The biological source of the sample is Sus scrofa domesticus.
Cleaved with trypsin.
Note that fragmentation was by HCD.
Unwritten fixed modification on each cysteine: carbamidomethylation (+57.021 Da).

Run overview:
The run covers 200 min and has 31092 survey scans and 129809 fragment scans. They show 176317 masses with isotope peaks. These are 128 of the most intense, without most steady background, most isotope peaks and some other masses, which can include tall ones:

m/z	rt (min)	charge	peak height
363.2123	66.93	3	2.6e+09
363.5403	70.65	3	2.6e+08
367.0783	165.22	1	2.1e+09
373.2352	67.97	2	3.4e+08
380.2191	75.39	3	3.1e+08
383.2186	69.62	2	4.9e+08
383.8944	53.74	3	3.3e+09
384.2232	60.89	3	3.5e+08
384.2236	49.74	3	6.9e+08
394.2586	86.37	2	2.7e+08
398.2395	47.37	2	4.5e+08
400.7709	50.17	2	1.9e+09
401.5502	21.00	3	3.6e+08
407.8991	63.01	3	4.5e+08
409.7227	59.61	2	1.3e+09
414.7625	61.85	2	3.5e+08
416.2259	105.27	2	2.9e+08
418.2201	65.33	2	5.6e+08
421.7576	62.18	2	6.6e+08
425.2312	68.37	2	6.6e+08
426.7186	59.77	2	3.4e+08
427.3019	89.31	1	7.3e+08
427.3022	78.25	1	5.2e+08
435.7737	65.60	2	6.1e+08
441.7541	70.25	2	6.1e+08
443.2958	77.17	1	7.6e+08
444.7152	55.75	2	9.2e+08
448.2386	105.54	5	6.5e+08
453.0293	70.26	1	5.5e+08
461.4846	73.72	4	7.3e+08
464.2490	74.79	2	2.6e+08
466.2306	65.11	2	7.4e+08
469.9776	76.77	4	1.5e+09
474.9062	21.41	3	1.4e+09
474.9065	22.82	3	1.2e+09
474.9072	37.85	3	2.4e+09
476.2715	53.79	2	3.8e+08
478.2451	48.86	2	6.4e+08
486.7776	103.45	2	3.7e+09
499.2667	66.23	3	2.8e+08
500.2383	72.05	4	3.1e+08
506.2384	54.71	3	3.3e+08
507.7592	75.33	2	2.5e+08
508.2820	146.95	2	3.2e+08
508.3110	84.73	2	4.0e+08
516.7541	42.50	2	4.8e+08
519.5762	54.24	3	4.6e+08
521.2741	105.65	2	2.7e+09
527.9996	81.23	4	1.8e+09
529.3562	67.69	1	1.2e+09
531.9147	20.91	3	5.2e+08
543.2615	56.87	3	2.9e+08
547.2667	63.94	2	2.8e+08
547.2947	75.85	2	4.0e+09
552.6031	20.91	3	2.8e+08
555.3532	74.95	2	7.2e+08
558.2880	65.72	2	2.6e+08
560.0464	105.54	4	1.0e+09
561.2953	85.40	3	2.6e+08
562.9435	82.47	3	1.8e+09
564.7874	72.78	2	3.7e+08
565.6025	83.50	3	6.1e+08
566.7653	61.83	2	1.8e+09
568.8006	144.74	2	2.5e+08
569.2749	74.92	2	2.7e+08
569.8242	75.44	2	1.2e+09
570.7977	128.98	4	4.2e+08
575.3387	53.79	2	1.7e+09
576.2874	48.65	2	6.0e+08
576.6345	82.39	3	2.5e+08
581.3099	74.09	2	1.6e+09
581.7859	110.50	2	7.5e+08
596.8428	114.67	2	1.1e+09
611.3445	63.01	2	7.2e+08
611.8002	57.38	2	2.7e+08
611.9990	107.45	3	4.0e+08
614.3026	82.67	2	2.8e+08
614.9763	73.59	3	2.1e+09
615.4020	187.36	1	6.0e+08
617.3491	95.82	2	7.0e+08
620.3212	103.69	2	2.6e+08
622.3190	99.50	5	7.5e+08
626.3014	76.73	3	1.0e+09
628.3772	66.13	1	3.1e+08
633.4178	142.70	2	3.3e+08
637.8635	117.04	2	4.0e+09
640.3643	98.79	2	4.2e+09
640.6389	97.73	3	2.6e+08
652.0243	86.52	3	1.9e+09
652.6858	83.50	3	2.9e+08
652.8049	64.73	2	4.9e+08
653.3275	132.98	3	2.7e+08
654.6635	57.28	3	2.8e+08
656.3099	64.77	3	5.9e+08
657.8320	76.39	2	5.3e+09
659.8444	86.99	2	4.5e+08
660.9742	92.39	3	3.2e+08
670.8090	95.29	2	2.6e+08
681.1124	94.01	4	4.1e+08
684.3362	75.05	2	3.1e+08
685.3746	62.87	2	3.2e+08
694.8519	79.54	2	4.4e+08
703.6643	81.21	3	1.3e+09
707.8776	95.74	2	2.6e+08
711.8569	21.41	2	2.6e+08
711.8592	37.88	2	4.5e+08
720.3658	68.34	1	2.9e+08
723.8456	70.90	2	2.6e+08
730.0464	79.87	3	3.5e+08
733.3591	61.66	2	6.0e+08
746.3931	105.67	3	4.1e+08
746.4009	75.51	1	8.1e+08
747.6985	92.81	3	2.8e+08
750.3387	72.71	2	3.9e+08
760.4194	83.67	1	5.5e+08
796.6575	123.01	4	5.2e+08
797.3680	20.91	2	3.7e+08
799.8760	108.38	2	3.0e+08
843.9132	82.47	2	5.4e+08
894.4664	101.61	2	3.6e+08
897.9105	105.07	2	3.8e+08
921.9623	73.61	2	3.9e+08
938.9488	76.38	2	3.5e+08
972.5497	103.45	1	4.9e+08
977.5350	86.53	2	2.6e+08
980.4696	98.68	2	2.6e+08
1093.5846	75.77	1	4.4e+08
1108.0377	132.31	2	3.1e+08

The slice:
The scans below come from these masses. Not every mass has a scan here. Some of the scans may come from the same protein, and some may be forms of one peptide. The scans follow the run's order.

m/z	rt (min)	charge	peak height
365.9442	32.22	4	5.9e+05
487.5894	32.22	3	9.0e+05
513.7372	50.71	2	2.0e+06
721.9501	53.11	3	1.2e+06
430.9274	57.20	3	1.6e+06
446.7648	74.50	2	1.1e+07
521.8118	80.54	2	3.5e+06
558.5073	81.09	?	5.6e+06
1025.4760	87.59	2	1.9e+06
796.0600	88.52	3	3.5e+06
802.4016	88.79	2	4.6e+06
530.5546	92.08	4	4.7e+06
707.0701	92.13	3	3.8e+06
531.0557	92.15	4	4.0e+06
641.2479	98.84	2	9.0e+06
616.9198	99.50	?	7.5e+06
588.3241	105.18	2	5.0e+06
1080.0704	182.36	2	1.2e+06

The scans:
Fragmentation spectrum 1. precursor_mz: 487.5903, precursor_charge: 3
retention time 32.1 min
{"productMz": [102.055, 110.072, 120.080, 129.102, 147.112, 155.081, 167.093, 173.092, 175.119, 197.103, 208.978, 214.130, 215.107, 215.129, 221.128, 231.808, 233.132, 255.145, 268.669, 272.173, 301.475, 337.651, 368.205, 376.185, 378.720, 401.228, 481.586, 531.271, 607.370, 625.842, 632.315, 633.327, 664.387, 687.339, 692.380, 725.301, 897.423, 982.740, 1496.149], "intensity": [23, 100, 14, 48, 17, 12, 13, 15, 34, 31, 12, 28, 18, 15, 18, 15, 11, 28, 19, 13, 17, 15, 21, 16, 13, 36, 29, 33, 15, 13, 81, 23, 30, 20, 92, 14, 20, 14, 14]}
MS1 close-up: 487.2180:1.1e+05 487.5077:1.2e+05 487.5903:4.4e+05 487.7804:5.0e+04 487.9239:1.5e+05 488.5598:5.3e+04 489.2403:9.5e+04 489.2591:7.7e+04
Putative peptide: GRPGPVAGHTQMPR (99%)
Protein: Protein transport protein Sec31A (SEC31A, A0A4X1TIM3)
Marked peaks:
110.072	H immonium
155.081	internal PG
175.119	y(1)
197.103	b(2)-NH3
214.130	b(2)
233.132	b(5)^2+
255.145	y(2)-NH3
272.173	y(2)
368.205	b(4)
376.185	y(6)-H2O^2+
481.586	prec-H2O^3+
531.271	y(4)
632.315	y(5)
664.387	a(8)
692.380	b(8)
897.423	y(8)

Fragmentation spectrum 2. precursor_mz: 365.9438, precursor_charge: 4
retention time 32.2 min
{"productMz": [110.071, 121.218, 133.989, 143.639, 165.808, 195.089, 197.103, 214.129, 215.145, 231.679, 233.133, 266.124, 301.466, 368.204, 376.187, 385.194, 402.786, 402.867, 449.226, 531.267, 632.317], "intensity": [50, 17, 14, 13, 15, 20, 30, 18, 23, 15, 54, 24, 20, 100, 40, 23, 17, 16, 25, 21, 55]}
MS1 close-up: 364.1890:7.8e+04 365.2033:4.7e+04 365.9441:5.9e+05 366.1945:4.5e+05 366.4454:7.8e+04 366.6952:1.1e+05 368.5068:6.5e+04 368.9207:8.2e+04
The same neutral mass as scan 1, at another charge and at about the same time. The peaks in common include scan 1's b(2), b(4), b(5)^2+, y(4) and y(5).
Putative peptide: GRPGPVAGHTQMPR (99%)
Protein: Protein transport protein Sec31A (SEC31A, A0A4X1TIM3)
Marked peaks:
110.071	H immonium
195.089	internal GH
197.103	b(2)-NH3
214.129	b(2)
233.133	b(5)^2+
266.124	internal AGH
368.204	b(4)
376.187	y(6)-H2O^2+
385.194	y(6)^2+
449.226	y(8)^2+
531.267	y(4)
632.317	y(5)

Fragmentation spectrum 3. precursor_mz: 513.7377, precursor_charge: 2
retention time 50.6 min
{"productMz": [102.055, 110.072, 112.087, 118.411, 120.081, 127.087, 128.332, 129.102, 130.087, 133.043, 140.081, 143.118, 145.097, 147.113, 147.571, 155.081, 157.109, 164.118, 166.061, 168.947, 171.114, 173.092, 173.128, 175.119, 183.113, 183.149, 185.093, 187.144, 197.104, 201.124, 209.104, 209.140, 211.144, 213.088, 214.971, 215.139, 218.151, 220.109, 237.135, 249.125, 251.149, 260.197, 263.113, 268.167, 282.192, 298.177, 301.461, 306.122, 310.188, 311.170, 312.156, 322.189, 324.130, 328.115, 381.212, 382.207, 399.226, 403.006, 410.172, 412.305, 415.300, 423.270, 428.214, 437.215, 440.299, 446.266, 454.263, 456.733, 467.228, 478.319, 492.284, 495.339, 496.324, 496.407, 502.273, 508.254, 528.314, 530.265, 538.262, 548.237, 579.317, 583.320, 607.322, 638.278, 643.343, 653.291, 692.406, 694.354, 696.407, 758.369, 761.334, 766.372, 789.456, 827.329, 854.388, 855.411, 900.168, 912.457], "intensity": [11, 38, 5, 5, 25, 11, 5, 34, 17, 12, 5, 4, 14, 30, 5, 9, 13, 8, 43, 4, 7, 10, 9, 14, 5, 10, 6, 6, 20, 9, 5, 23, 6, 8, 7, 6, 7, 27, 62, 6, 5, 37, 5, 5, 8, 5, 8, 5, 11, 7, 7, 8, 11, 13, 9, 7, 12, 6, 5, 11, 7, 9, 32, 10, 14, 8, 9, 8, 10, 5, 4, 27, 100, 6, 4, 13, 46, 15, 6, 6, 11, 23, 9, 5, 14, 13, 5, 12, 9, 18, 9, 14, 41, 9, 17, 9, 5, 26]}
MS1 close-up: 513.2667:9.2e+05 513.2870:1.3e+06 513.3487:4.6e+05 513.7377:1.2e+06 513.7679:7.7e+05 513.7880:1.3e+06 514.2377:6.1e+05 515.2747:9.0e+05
Putative peptide: TACSVGEFR (90%)
Protein: Prolow-density lipoprotein receptor-related protein 1 (A0A8D1AQB3)
Marked peaks:
102.055	E immonium
112.087	R-NH3 immonium
120.081	F immonium
133.043	C(cam) immonium
145.097	a(2)
155.081	b(2)-H2O
157.109	y(1)-H2O
173.092	b(2)
175.119	y(1)
322.189	y(2)
508.254	y(4)
607.322	y(5)
694.354	y(6)
854.388	y(7)
Looks chimeric with: VHPISTMIK/2 at m/z 513.29, with y(1) 147.113, b(2) 237.135, y(2) 260.197, y(4) 492.284, y(5) 579.317, y(6) 692.406, y(7) 789.456

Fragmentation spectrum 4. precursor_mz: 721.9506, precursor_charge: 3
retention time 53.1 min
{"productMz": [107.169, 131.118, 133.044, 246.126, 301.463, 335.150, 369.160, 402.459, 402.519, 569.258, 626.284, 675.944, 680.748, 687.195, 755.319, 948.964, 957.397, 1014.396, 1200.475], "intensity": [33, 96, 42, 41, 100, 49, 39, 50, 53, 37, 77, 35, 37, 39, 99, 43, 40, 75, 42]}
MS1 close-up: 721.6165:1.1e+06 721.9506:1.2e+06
Putative peptide: LCN[Deamidated]GIQDCADGSDEGPHCR with an M+2 precursor (85%) or something else (15%)
Protein: Prolow-density lipoprotein receptor-related protein 1 (A0A8D1AQB3)
Marked peaks:
133.044	C(cam) immonium
246.126	a(2)
335.150	y(2)
369.160	y(6)-H2O^2+
569.258	y(4)
626.284	y(5)
680.748	y(12)^2+
755.319	y(6)
957.397	y(8)
1014.396	y(9)
1200.475	y(11)

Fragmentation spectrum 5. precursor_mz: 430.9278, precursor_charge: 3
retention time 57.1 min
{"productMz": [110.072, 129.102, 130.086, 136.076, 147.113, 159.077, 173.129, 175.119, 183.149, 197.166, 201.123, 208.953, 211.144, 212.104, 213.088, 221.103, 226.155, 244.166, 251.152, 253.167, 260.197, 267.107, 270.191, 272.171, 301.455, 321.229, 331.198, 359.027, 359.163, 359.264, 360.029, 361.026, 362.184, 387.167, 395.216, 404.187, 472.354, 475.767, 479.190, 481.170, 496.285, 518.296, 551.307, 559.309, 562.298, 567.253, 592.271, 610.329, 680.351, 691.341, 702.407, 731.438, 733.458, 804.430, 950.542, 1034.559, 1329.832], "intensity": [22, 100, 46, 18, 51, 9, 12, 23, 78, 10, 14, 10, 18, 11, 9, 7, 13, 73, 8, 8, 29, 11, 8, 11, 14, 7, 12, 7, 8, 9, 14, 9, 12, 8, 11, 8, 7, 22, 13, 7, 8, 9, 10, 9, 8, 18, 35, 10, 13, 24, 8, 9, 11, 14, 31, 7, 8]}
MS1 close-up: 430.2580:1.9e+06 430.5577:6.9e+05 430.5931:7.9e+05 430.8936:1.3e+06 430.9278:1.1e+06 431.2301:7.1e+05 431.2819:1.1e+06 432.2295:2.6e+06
Putative peptide: KPIPDEHLVLK with an M+2 precursor (99%)
Protein: Protein transport protein Sec31A (SEC31A, A0A4X1TIM3)
Marked peaks:
110.072	H immonium
129.102	y(1)-H2O
130.086	y(1)-NH3
147.113	y(1)
226.155	b(2)
260.197	y(2)
321.229	b(3)-H2O
359.264	y(3)
472.354	y(4)
475.767	y(8)^2+
479.190	internal PDEH
592.271	internal PDEHL
691.341	internal PDEHLV
950.542	y(8)

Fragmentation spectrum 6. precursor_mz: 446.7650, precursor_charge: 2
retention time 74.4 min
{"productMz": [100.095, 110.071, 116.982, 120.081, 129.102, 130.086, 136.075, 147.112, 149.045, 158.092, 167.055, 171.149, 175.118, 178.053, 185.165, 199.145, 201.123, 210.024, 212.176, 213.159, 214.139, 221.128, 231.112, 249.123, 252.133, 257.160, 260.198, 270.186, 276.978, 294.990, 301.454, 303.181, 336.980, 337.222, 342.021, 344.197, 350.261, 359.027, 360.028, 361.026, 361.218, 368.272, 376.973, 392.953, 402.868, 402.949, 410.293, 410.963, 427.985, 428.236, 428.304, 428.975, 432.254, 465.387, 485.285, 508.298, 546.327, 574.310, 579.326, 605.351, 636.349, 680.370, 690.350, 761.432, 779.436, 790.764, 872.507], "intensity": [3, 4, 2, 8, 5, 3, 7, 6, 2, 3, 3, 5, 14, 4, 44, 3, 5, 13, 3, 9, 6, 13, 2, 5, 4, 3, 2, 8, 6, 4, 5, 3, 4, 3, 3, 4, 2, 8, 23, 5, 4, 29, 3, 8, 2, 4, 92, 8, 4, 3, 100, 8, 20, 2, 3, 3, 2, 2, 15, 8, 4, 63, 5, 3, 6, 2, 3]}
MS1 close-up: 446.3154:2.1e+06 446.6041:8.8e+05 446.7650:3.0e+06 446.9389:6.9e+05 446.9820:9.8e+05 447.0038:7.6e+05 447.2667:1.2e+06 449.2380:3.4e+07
Putative peptide: LVTFASVR (99%)
Protein: Protein transport protein Sec31A (SEC31A, A0A4X1TIM3)
Marked peaks:
120.081	F immonium
158.092	y(1)-NH3
175.118	y(1)
185.165	a(2)
213.159	b(2)
257.160	y(2)-NH3
344.197	y(3)-NH3
361.218	y(3)
432.254	y(4)
579.326	y(5)
680.370	y(6)
761.432	y(7)-H2O
779.436	y(7)

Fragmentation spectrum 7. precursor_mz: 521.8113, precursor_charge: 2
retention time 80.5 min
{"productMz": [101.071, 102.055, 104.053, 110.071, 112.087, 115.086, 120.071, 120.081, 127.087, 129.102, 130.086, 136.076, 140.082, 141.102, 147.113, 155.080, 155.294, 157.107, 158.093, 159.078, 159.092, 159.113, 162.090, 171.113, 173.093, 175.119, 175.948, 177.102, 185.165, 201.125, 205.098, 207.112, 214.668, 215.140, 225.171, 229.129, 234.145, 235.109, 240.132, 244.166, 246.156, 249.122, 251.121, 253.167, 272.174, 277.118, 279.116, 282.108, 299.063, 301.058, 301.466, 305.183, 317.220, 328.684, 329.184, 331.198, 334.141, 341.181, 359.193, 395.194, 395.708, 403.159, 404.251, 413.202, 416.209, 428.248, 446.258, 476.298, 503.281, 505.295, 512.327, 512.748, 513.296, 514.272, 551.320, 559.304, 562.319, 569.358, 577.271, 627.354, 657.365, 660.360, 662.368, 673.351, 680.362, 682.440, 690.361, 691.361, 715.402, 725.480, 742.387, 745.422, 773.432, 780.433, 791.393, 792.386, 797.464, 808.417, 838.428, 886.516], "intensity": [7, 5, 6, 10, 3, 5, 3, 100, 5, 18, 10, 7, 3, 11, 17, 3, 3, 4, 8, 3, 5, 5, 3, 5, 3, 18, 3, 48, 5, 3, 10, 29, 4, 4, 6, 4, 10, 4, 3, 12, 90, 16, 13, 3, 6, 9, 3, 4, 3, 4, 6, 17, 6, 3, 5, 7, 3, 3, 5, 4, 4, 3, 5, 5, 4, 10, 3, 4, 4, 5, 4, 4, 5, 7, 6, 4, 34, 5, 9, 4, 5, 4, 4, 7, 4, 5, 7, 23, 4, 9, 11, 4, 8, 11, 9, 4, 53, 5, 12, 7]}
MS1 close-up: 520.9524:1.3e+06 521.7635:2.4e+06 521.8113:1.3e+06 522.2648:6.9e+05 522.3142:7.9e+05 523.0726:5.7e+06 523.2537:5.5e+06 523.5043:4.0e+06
Putative peptide: RILWIDAR (99%)
Protein: Prolow-density lipoprotein receptor-related protein 1 (A0A8D1AQB3)
Marked peaks:
112.087	R-NH3 immonium
157.107	y(1)-H2O
158.093	y(1)-NH3
159.092	W immonium
175.119	y(1)
229.129	y(2)-NH3
246.156	y(2)
253.167	b(2)-NH3
513.296	prec-NH3^2+
569.358	b(4)
682.440	b(5)
773.432	y(6)
780.433	b(6)-NH3
797.464	b(6)
886.516	y(7)
Looks chimeric with: GFFEGSIASK/2 at m/z 521.76, with y(1) 147.113, b(2) 205.098, y(2) 234.145, y(3) 305.183, y(5) 505.295, y(6) 562.319, y(7) 691.361, y(8) 838.428

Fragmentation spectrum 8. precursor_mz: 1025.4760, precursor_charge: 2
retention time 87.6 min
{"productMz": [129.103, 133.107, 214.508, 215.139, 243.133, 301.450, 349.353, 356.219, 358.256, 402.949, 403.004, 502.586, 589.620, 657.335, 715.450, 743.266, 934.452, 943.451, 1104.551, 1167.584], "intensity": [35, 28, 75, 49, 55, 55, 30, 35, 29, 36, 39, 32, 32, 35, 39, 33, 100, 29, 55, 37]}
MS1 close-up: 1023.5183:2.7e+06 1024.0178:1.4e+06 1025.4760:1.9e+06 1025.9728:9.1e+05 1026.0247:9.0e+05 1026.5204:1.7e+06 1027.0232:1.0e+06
Putative peptide: ELSGESDDLGISQDEQLSK (60%) or something else (40%)
Protein: SH3 domain-containing kinase-binding protein 1 (SH3KBP1, A0A0B8RSA2), if the peptide is right
Marked peaks:
129.103	y(1)-H2O
215.139	a(2)
243.133	b(2)
934.452	y(8)
1104.551	y(10)

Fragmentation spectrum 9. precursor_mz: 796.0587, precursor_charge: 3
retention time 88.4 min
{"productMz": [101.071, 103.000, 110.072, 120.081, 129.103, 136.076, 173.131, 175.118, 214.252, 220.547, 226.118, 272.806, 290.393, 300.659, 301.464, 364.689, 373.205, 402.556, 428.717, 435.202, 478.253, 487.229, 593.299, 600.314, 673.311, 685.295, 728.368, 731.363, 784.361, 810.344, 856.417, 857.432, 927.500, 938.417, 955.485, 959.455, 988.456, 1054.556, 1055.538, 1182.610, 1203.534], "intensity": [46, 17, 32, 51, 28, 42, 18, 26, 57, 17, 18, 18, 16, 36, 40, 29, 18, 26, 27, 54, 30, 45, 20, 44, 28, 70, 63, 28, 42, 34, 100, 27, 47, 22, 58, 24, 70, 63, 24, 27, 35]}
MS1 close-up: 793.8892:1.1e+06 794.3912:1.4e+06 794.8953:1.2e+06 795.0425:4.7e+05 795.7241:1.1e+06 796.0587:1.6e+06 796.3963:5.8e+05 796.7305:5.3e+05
Putative peptide: RSDQLQQVVQSQGFVSYCQK with an M+1 precursor (99%)
Protein: Protein transport protein Sec31A (SEC31A, A0A4X1TIM3)
Marked peaks:
101.071	Q immonium
120.081	F immonium
129.103	y(1)-H2O
136.076	Y immonium
300.659	b(5)^2+
364.689	b(6)^2+
428.717	b(7)^2+
435.202	y(3)
478.253	b(8)^2+
487.229	b(4)
600.314	b(5)
685.295	y(5)
728.368	b(6)
784.361	y(6)
856.417	b(7)
927.500	a(8)
955.485	b(8)
988.456	y(8)
1054.556	b(9)
1182.610	b(10)
1203.534	y(10)

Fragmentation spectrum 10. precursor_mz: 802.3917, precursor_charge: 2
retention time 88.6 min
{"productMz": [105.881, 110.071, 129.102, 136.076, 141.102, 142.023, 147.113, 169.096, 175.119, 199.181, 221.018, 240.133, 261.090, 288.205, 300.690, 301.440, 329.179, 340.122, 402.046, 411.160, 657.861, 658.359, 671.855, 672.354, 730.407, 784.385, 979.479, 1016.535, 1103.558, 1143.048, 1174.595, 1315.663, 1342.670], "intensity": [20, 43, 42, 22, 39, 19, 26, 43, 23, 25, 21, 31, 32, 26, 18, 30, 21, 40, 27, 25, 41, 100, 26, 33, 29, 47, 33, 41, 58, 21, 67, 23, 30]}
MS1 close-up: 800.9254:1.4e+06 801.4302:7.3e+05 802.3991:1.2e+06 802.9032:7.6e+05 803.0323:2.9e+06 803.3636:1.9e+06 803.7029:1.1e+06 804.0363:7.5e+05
Putative peptide: MEPAASSQAALEELR with an M+1 precursor (99%)
Protein: SH3 domain-containing kinase-binding protein 1 (SH3KBP1, A0A0B8RSA2)
Marked peaks:
175.119	y(1)
240.133	internal PAA
261.090	b(2)
288.205	y(2)
671.855	y(13)^2+
672.354	y(13)^2+ isotope
730.407	y(6)
1016.535	y(9)
1103.558	y(10)
1174.595	y(11)
1342.670	y(13)

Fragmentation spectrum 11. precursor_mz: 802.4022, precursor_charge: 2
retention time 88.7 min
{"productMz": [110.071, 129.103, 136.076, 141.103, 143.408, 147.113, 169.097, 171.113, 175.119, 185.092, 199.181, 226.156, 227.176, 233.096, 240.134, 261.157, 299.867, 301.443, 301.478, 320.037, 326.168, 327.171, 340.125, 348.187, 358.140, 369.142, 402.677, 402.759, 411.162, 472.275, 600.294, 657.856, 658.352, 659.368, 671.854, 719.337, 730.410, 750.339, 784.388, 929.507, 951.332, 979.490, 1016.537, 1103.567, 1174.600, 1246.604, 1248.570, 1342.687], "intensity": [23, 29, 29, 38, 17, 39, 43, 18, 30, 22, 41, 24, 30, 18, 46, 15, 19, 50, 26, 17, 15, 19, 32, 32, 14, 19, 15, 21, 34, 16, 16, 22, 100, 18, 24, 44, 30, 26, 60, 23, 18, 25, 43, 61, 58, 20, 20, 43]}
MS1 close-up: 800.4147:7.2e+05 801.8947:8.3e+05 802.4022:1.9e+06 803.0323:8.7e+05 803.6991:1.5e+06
Putative peptide: MEPAASSQAALEELR with an M+1 precursor (90%)
Protein: SH3 domain-containing kinase-binding protein 1 (SH3KBP1, A0A0B8RSA2)
Marked peaks:
175.119	y(1)
233.096	a(2)
240.134	internal PAA
358.140	b(3)
411.162	b(4)-H2O
659.368	y(5)
671.854	y(13)^2+
730.410	y(6)
929.507	y(8)
1016.537	y(9)
1103.567	y(10)
1174.600	y(11)
1342.687	y(13)

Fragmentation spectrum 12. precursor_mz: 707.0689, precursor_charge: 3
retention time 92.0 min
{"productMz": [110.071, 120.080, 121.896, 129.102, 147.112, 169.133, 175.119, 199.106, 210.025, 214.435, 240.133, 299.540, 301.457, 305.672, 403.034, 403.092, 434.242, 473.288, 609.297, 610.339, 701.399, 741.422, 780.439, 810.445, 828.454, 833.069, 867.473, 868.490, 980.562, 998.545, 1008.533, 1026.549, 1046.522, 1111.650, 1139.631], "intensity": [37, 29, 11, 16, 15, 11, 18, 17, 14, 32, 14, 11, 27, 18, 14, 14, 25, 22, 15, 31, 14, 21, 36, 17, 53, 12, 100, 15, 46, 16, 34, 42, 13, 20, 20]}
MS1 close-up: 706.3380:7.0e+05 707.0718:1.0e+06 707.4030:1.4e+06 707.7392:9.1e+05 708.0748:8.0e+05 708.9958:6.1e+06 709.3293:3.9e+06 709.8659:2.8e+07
Putative peptide: LREQTLSPTIISGLHNIAR (99%)
Protein: Protein transport protein Sec31A (SEC31A, A0A4X1TIM3)
Marked peaks:
110.071	H immonium
175.119	y(1)
199.106	internal PT
305.672	y(5)^2+
434.242	y(8)^2+
473.288	y(4)
610.339	y(5)
701.399	prec-NH3^3+
741.422	b(6)
780.439	y(7)
810.445	b(7)-H2O
828.454	b(7)
867.473	y(8)
980.562	y(9)
1008.533	b(9)-H2O
1026.549	b(9)
1139.631	b(10)

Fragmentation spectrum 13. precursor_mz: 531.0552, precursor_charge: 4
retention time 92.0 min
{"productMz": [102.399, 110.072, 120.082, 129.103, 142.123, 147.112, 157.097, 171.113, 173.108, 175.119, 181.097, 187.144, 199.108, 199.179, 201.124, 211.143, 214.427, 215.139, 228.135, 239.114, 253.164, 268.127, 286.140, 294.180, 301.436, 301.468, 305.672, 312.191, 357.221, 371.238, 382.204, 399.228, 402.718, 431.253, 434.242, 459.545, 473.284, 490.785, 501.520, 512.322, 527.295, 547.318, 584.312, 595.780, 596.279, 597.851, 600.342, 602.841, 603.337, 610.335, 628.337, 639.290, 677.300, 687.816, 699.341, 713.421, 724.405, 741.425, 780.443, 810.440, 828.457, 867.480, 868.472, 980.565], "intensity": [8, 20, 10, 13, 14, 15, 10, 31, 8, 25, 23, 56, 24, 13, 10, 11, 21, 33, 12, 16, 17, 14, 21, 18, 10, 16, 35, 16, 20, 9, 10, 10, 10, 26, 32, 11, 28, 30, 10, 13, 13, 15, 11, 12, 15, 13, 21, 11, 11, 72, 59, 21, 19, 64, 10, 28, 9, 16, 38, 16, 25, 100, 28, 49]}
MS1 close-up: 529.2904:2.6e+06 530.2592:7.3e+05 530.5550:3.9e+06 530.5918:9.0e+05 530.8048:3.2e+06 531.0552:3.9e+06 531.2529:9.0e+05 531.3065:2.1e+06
Putative peptide: LREQTLSPTIISGLHNIAR with an M+2 precursor (99%)
Protein: Protein transport protein Sec31A (SEC31A, A0A4X1TIM3)
Marked peaks:
110.072	H immonium
171.113	internal GL
175.119	y(1)
181.097	internal PT-H2O
187.144	internal TL-CO
199.108	internal PT
201.124	internal LS
215.139	internal TL
228.135	internal NI
253.164	b(2)-NH3
268.127	internal SPT-H2O
286.140	internal SPT
294.180	internal PTI-H2O
305.672	y(5)^2+
312.191	internal PTI
371.238	a(3)
382.204	b(3)-NH3
399.228	b(3)
431.253	y(12)^3+
434.242	y(8)^2+
473.284	y(4)
490.785	y(9)^2+
527.295	b(4)
547.318	y(10)^2+
597.851	y(11)^2+
600.342	a(5)
610.335	y(5)
628.337	b(5)
724.405	b(6)-NH3
741.425	b(6)
780.443	y(7)
810.440	b(7)-H2O
828.457	b(7)
867.480	y(8)
980.565	y(9)

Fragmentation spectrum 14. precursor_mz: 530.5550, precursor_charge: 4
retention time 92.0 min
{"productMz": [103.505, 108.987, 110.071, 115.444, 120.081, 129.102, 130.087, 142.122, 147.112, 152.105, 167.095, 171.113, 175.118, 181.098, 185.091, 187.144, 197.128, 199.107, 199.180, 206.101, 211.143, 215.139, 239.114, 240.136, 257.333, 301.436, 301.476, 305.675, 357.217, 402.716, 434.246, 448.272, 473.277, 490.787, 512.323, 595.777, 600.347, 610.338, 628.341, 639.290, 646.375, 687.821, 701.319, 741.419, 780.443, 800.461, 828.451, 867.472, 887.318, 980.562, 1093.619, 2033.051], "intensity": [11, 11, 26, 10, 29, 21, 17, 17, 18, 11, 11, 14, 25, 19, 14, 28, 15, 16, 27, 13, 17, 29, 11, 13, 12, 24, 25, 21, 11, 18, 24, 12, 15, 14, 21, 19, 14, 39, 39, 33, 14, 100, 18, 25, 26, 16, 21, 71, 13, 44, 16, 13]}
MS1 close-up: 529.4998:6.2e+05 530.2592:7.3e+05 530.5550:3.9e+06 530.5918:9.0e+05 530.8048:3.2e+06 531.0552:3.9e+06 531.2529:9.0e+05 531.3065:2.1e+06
Same neutral mass as scan 12, in a different charge state and at about the same time. Recurring here: that scan's y(1), y(4), y(5), y(5)^2+, y(7), y(8), y(8)^2+ and y(9).
Putative peptide: LREQTLSPTIISGLHNIAR (99%)
Protein: Protein transport protein Sec31A (SEC31A, A0A4X1TIM3)
Marked peaks:
110.071	H immonium
175.118	y(1)
305.675	y(5)^2+
434.246	y(8)^2+
473.277	y(4)
490.787	y(9)^2+
600.347	a(5)
610.338	y(5)
628.341	b(5)
646.375	y(12)^2+
741.419	b(6)
780.443	y(7)
800.461	a(7)
828.451	b(7)
867.472	y(8)
980.562	y(9)

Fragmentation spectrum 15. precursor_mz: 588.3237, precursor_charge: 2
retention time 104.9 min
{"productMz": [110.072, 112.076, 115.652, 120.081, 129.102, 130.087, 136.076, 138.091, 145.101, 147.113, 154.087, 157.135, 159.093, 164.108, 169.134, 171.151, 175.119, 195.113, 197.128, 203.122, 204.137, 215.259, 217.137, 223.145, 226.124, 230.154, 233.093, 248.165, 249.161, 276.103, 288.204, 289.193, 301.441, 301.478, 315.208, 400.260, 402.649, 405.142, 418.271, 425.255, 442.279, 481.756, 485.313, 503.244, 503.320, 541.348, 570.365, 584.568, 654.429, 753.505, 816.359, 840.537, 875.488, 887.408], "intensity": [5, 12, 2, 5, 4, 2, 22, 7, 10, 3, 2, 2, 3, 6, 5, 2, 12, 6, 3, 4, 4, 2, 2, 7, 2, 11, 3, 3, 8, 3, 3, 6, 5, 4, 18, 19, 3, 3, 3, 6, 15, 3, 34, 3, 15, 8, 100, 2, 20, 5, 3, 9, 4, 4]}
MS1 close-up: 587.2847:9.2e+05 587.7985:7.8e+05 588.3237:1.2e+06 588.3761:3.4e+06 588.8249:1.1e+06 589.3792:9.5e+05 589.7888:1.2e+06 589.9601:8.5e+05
Putative peptide: GDYSVLVPGLR (99%)
Protein: Prolow-density lipoprotein receptor-related protein 1 (A0A8D1AQB3)
Marked peaks:
136.076	Y immonium
175.119	y(1)
288.204	y(2)
405.142	b(4)-H2O
425.255	y(4)-NH3
442.279	y(4)
541.348	y(5)
654.429	y(6)
753.505	y(7)
840.537	y(8)

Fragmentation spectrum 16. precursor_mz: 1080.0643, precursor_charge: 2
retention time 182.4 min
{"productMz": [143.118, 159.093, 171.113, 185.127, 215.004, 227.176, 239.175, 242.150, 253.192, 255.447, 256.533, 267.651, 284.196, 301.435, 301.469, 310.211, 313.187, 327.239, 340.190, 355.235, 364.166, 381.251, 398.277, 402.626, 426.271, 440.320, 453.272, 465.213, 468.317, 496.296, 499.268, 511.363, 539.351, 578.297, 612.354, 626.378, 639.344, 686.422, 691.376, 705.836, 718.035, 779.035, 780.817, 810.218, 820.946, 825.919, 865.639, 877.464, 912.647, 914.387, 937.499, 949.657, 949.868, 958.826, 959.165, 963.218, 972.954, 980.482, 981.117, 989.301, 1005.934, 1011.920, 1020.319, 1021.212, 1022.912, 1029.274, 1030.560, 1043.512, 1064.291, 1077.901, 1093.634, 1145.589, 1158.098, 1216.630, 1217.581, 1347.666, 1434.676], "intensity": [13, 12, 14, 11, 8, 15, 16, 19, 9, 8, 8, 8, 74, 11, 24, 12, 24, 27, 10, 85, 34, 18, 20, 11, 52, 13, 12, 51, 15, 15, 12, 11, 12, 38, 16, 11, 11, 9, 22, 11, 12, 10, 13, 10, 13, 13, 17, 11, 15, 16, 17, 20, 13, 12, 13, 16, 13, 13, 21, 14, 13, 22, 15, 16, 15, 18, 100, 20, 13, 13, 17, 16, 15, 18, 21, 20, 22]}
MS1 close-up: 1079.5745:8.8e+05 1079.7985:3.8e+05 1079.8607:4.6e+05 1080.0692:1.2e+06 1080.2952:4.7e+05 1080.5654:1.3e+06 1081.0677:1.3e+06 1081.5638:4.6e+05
Putative peptide: GILAIAWSMADPELLLTCGK (99%)
Protein: Protein transport protein Sec31A (SEC31A, A0A4X1TIM3)
Marked peaks:
143.118	a(2)
159.093	W immonium
171.113	b(2)
284.196	b(3)
327.239	a(4)
355.235	b(4)
364.166	y(3)
440.320	a(5)
453.272	internal PELL
465.213	y(4)
468.317	b(5)
511.363	a(6)
539.351	b(6)
578.297	y(5)
691.376	y(6)
1030.560	y(9)
1145.589	y(10)
1216.630	y(11)
1347.666	y(12)

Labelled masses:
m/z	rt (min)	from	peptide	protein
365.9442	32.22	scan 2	GRPGPVAGHTQMPR	SEC31A
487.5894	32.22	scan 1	GRPGPVAGHTQMPR	SEC31A
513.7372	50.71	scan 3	TACSVGEFR	Prolow-density lipoprotein receptor-related protein 1 (A0A8D1AQB3)
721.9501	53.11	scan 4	LCN[Deamidated]GIQDCADGSDEGPHCR with an M+2 precursor	Prolow-density lipoprotein receptor-related protein 1 (A0A8D1AQB3)
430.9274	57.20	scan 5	KPIPDEHLVLK with an M+2 precursor	SEC31A
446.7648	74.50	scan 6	LVTFASVR	SEC31A
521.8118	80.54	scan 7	RILWIDAR	Prolow-density lipoprotein receptor-related protein 1 (A0A8D1AQB3)
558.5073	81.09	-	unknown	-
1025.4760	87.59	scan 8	ELSGESDDLGISQDEQLSK (uncertain)	SH3KBP1, if the peptide is right
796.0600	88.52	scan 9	RSDQLQQVVQSQGFVSYCQK with an M+1 precursor	SEC31A
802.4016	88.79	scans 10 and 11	MEPAASSQAALEELR with an M+1 precursor	SH3KBP1
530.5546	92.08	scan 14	LREQTLSPTIISGLHNIAR	SEC31A
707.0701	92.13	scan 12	LREQTLSPTIISGLHNIAR	SEC31A
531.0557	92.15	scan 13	LREQTLSPTIISGLHNIAR with an M+2 precursor	SEC31A
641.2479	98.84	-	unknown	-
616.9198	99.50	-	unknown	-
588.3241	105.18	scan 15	GDYSVLVPGLR	Prolow-density lipoprotein receptor-related protein 1 (A0A8D1AQB3)
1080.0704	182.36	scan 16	GILAIAWSMADPELLLTCGK	SEC31A

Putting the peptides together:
- Scans 1, 2, 5, 6, 9, 12, 13, 14 and 16: 6 peptides of Protein transport protein Sec31A (SEC31A, A0A4X1TIM3). These scans cover residues 262-281, 404-411, 442-461, 814-827, 1154-1164 and 1201-1219 of its 1264 residues.
- Scans 3, 4, 7 and 15: 4 peptides of Prolow-density lipoprotein receptor-related protein 1 (A0A8D1AQB3). These scans cover residues 140-158, 1353-1363, 1513-1520 and 2669-2677 of its 4610 residues.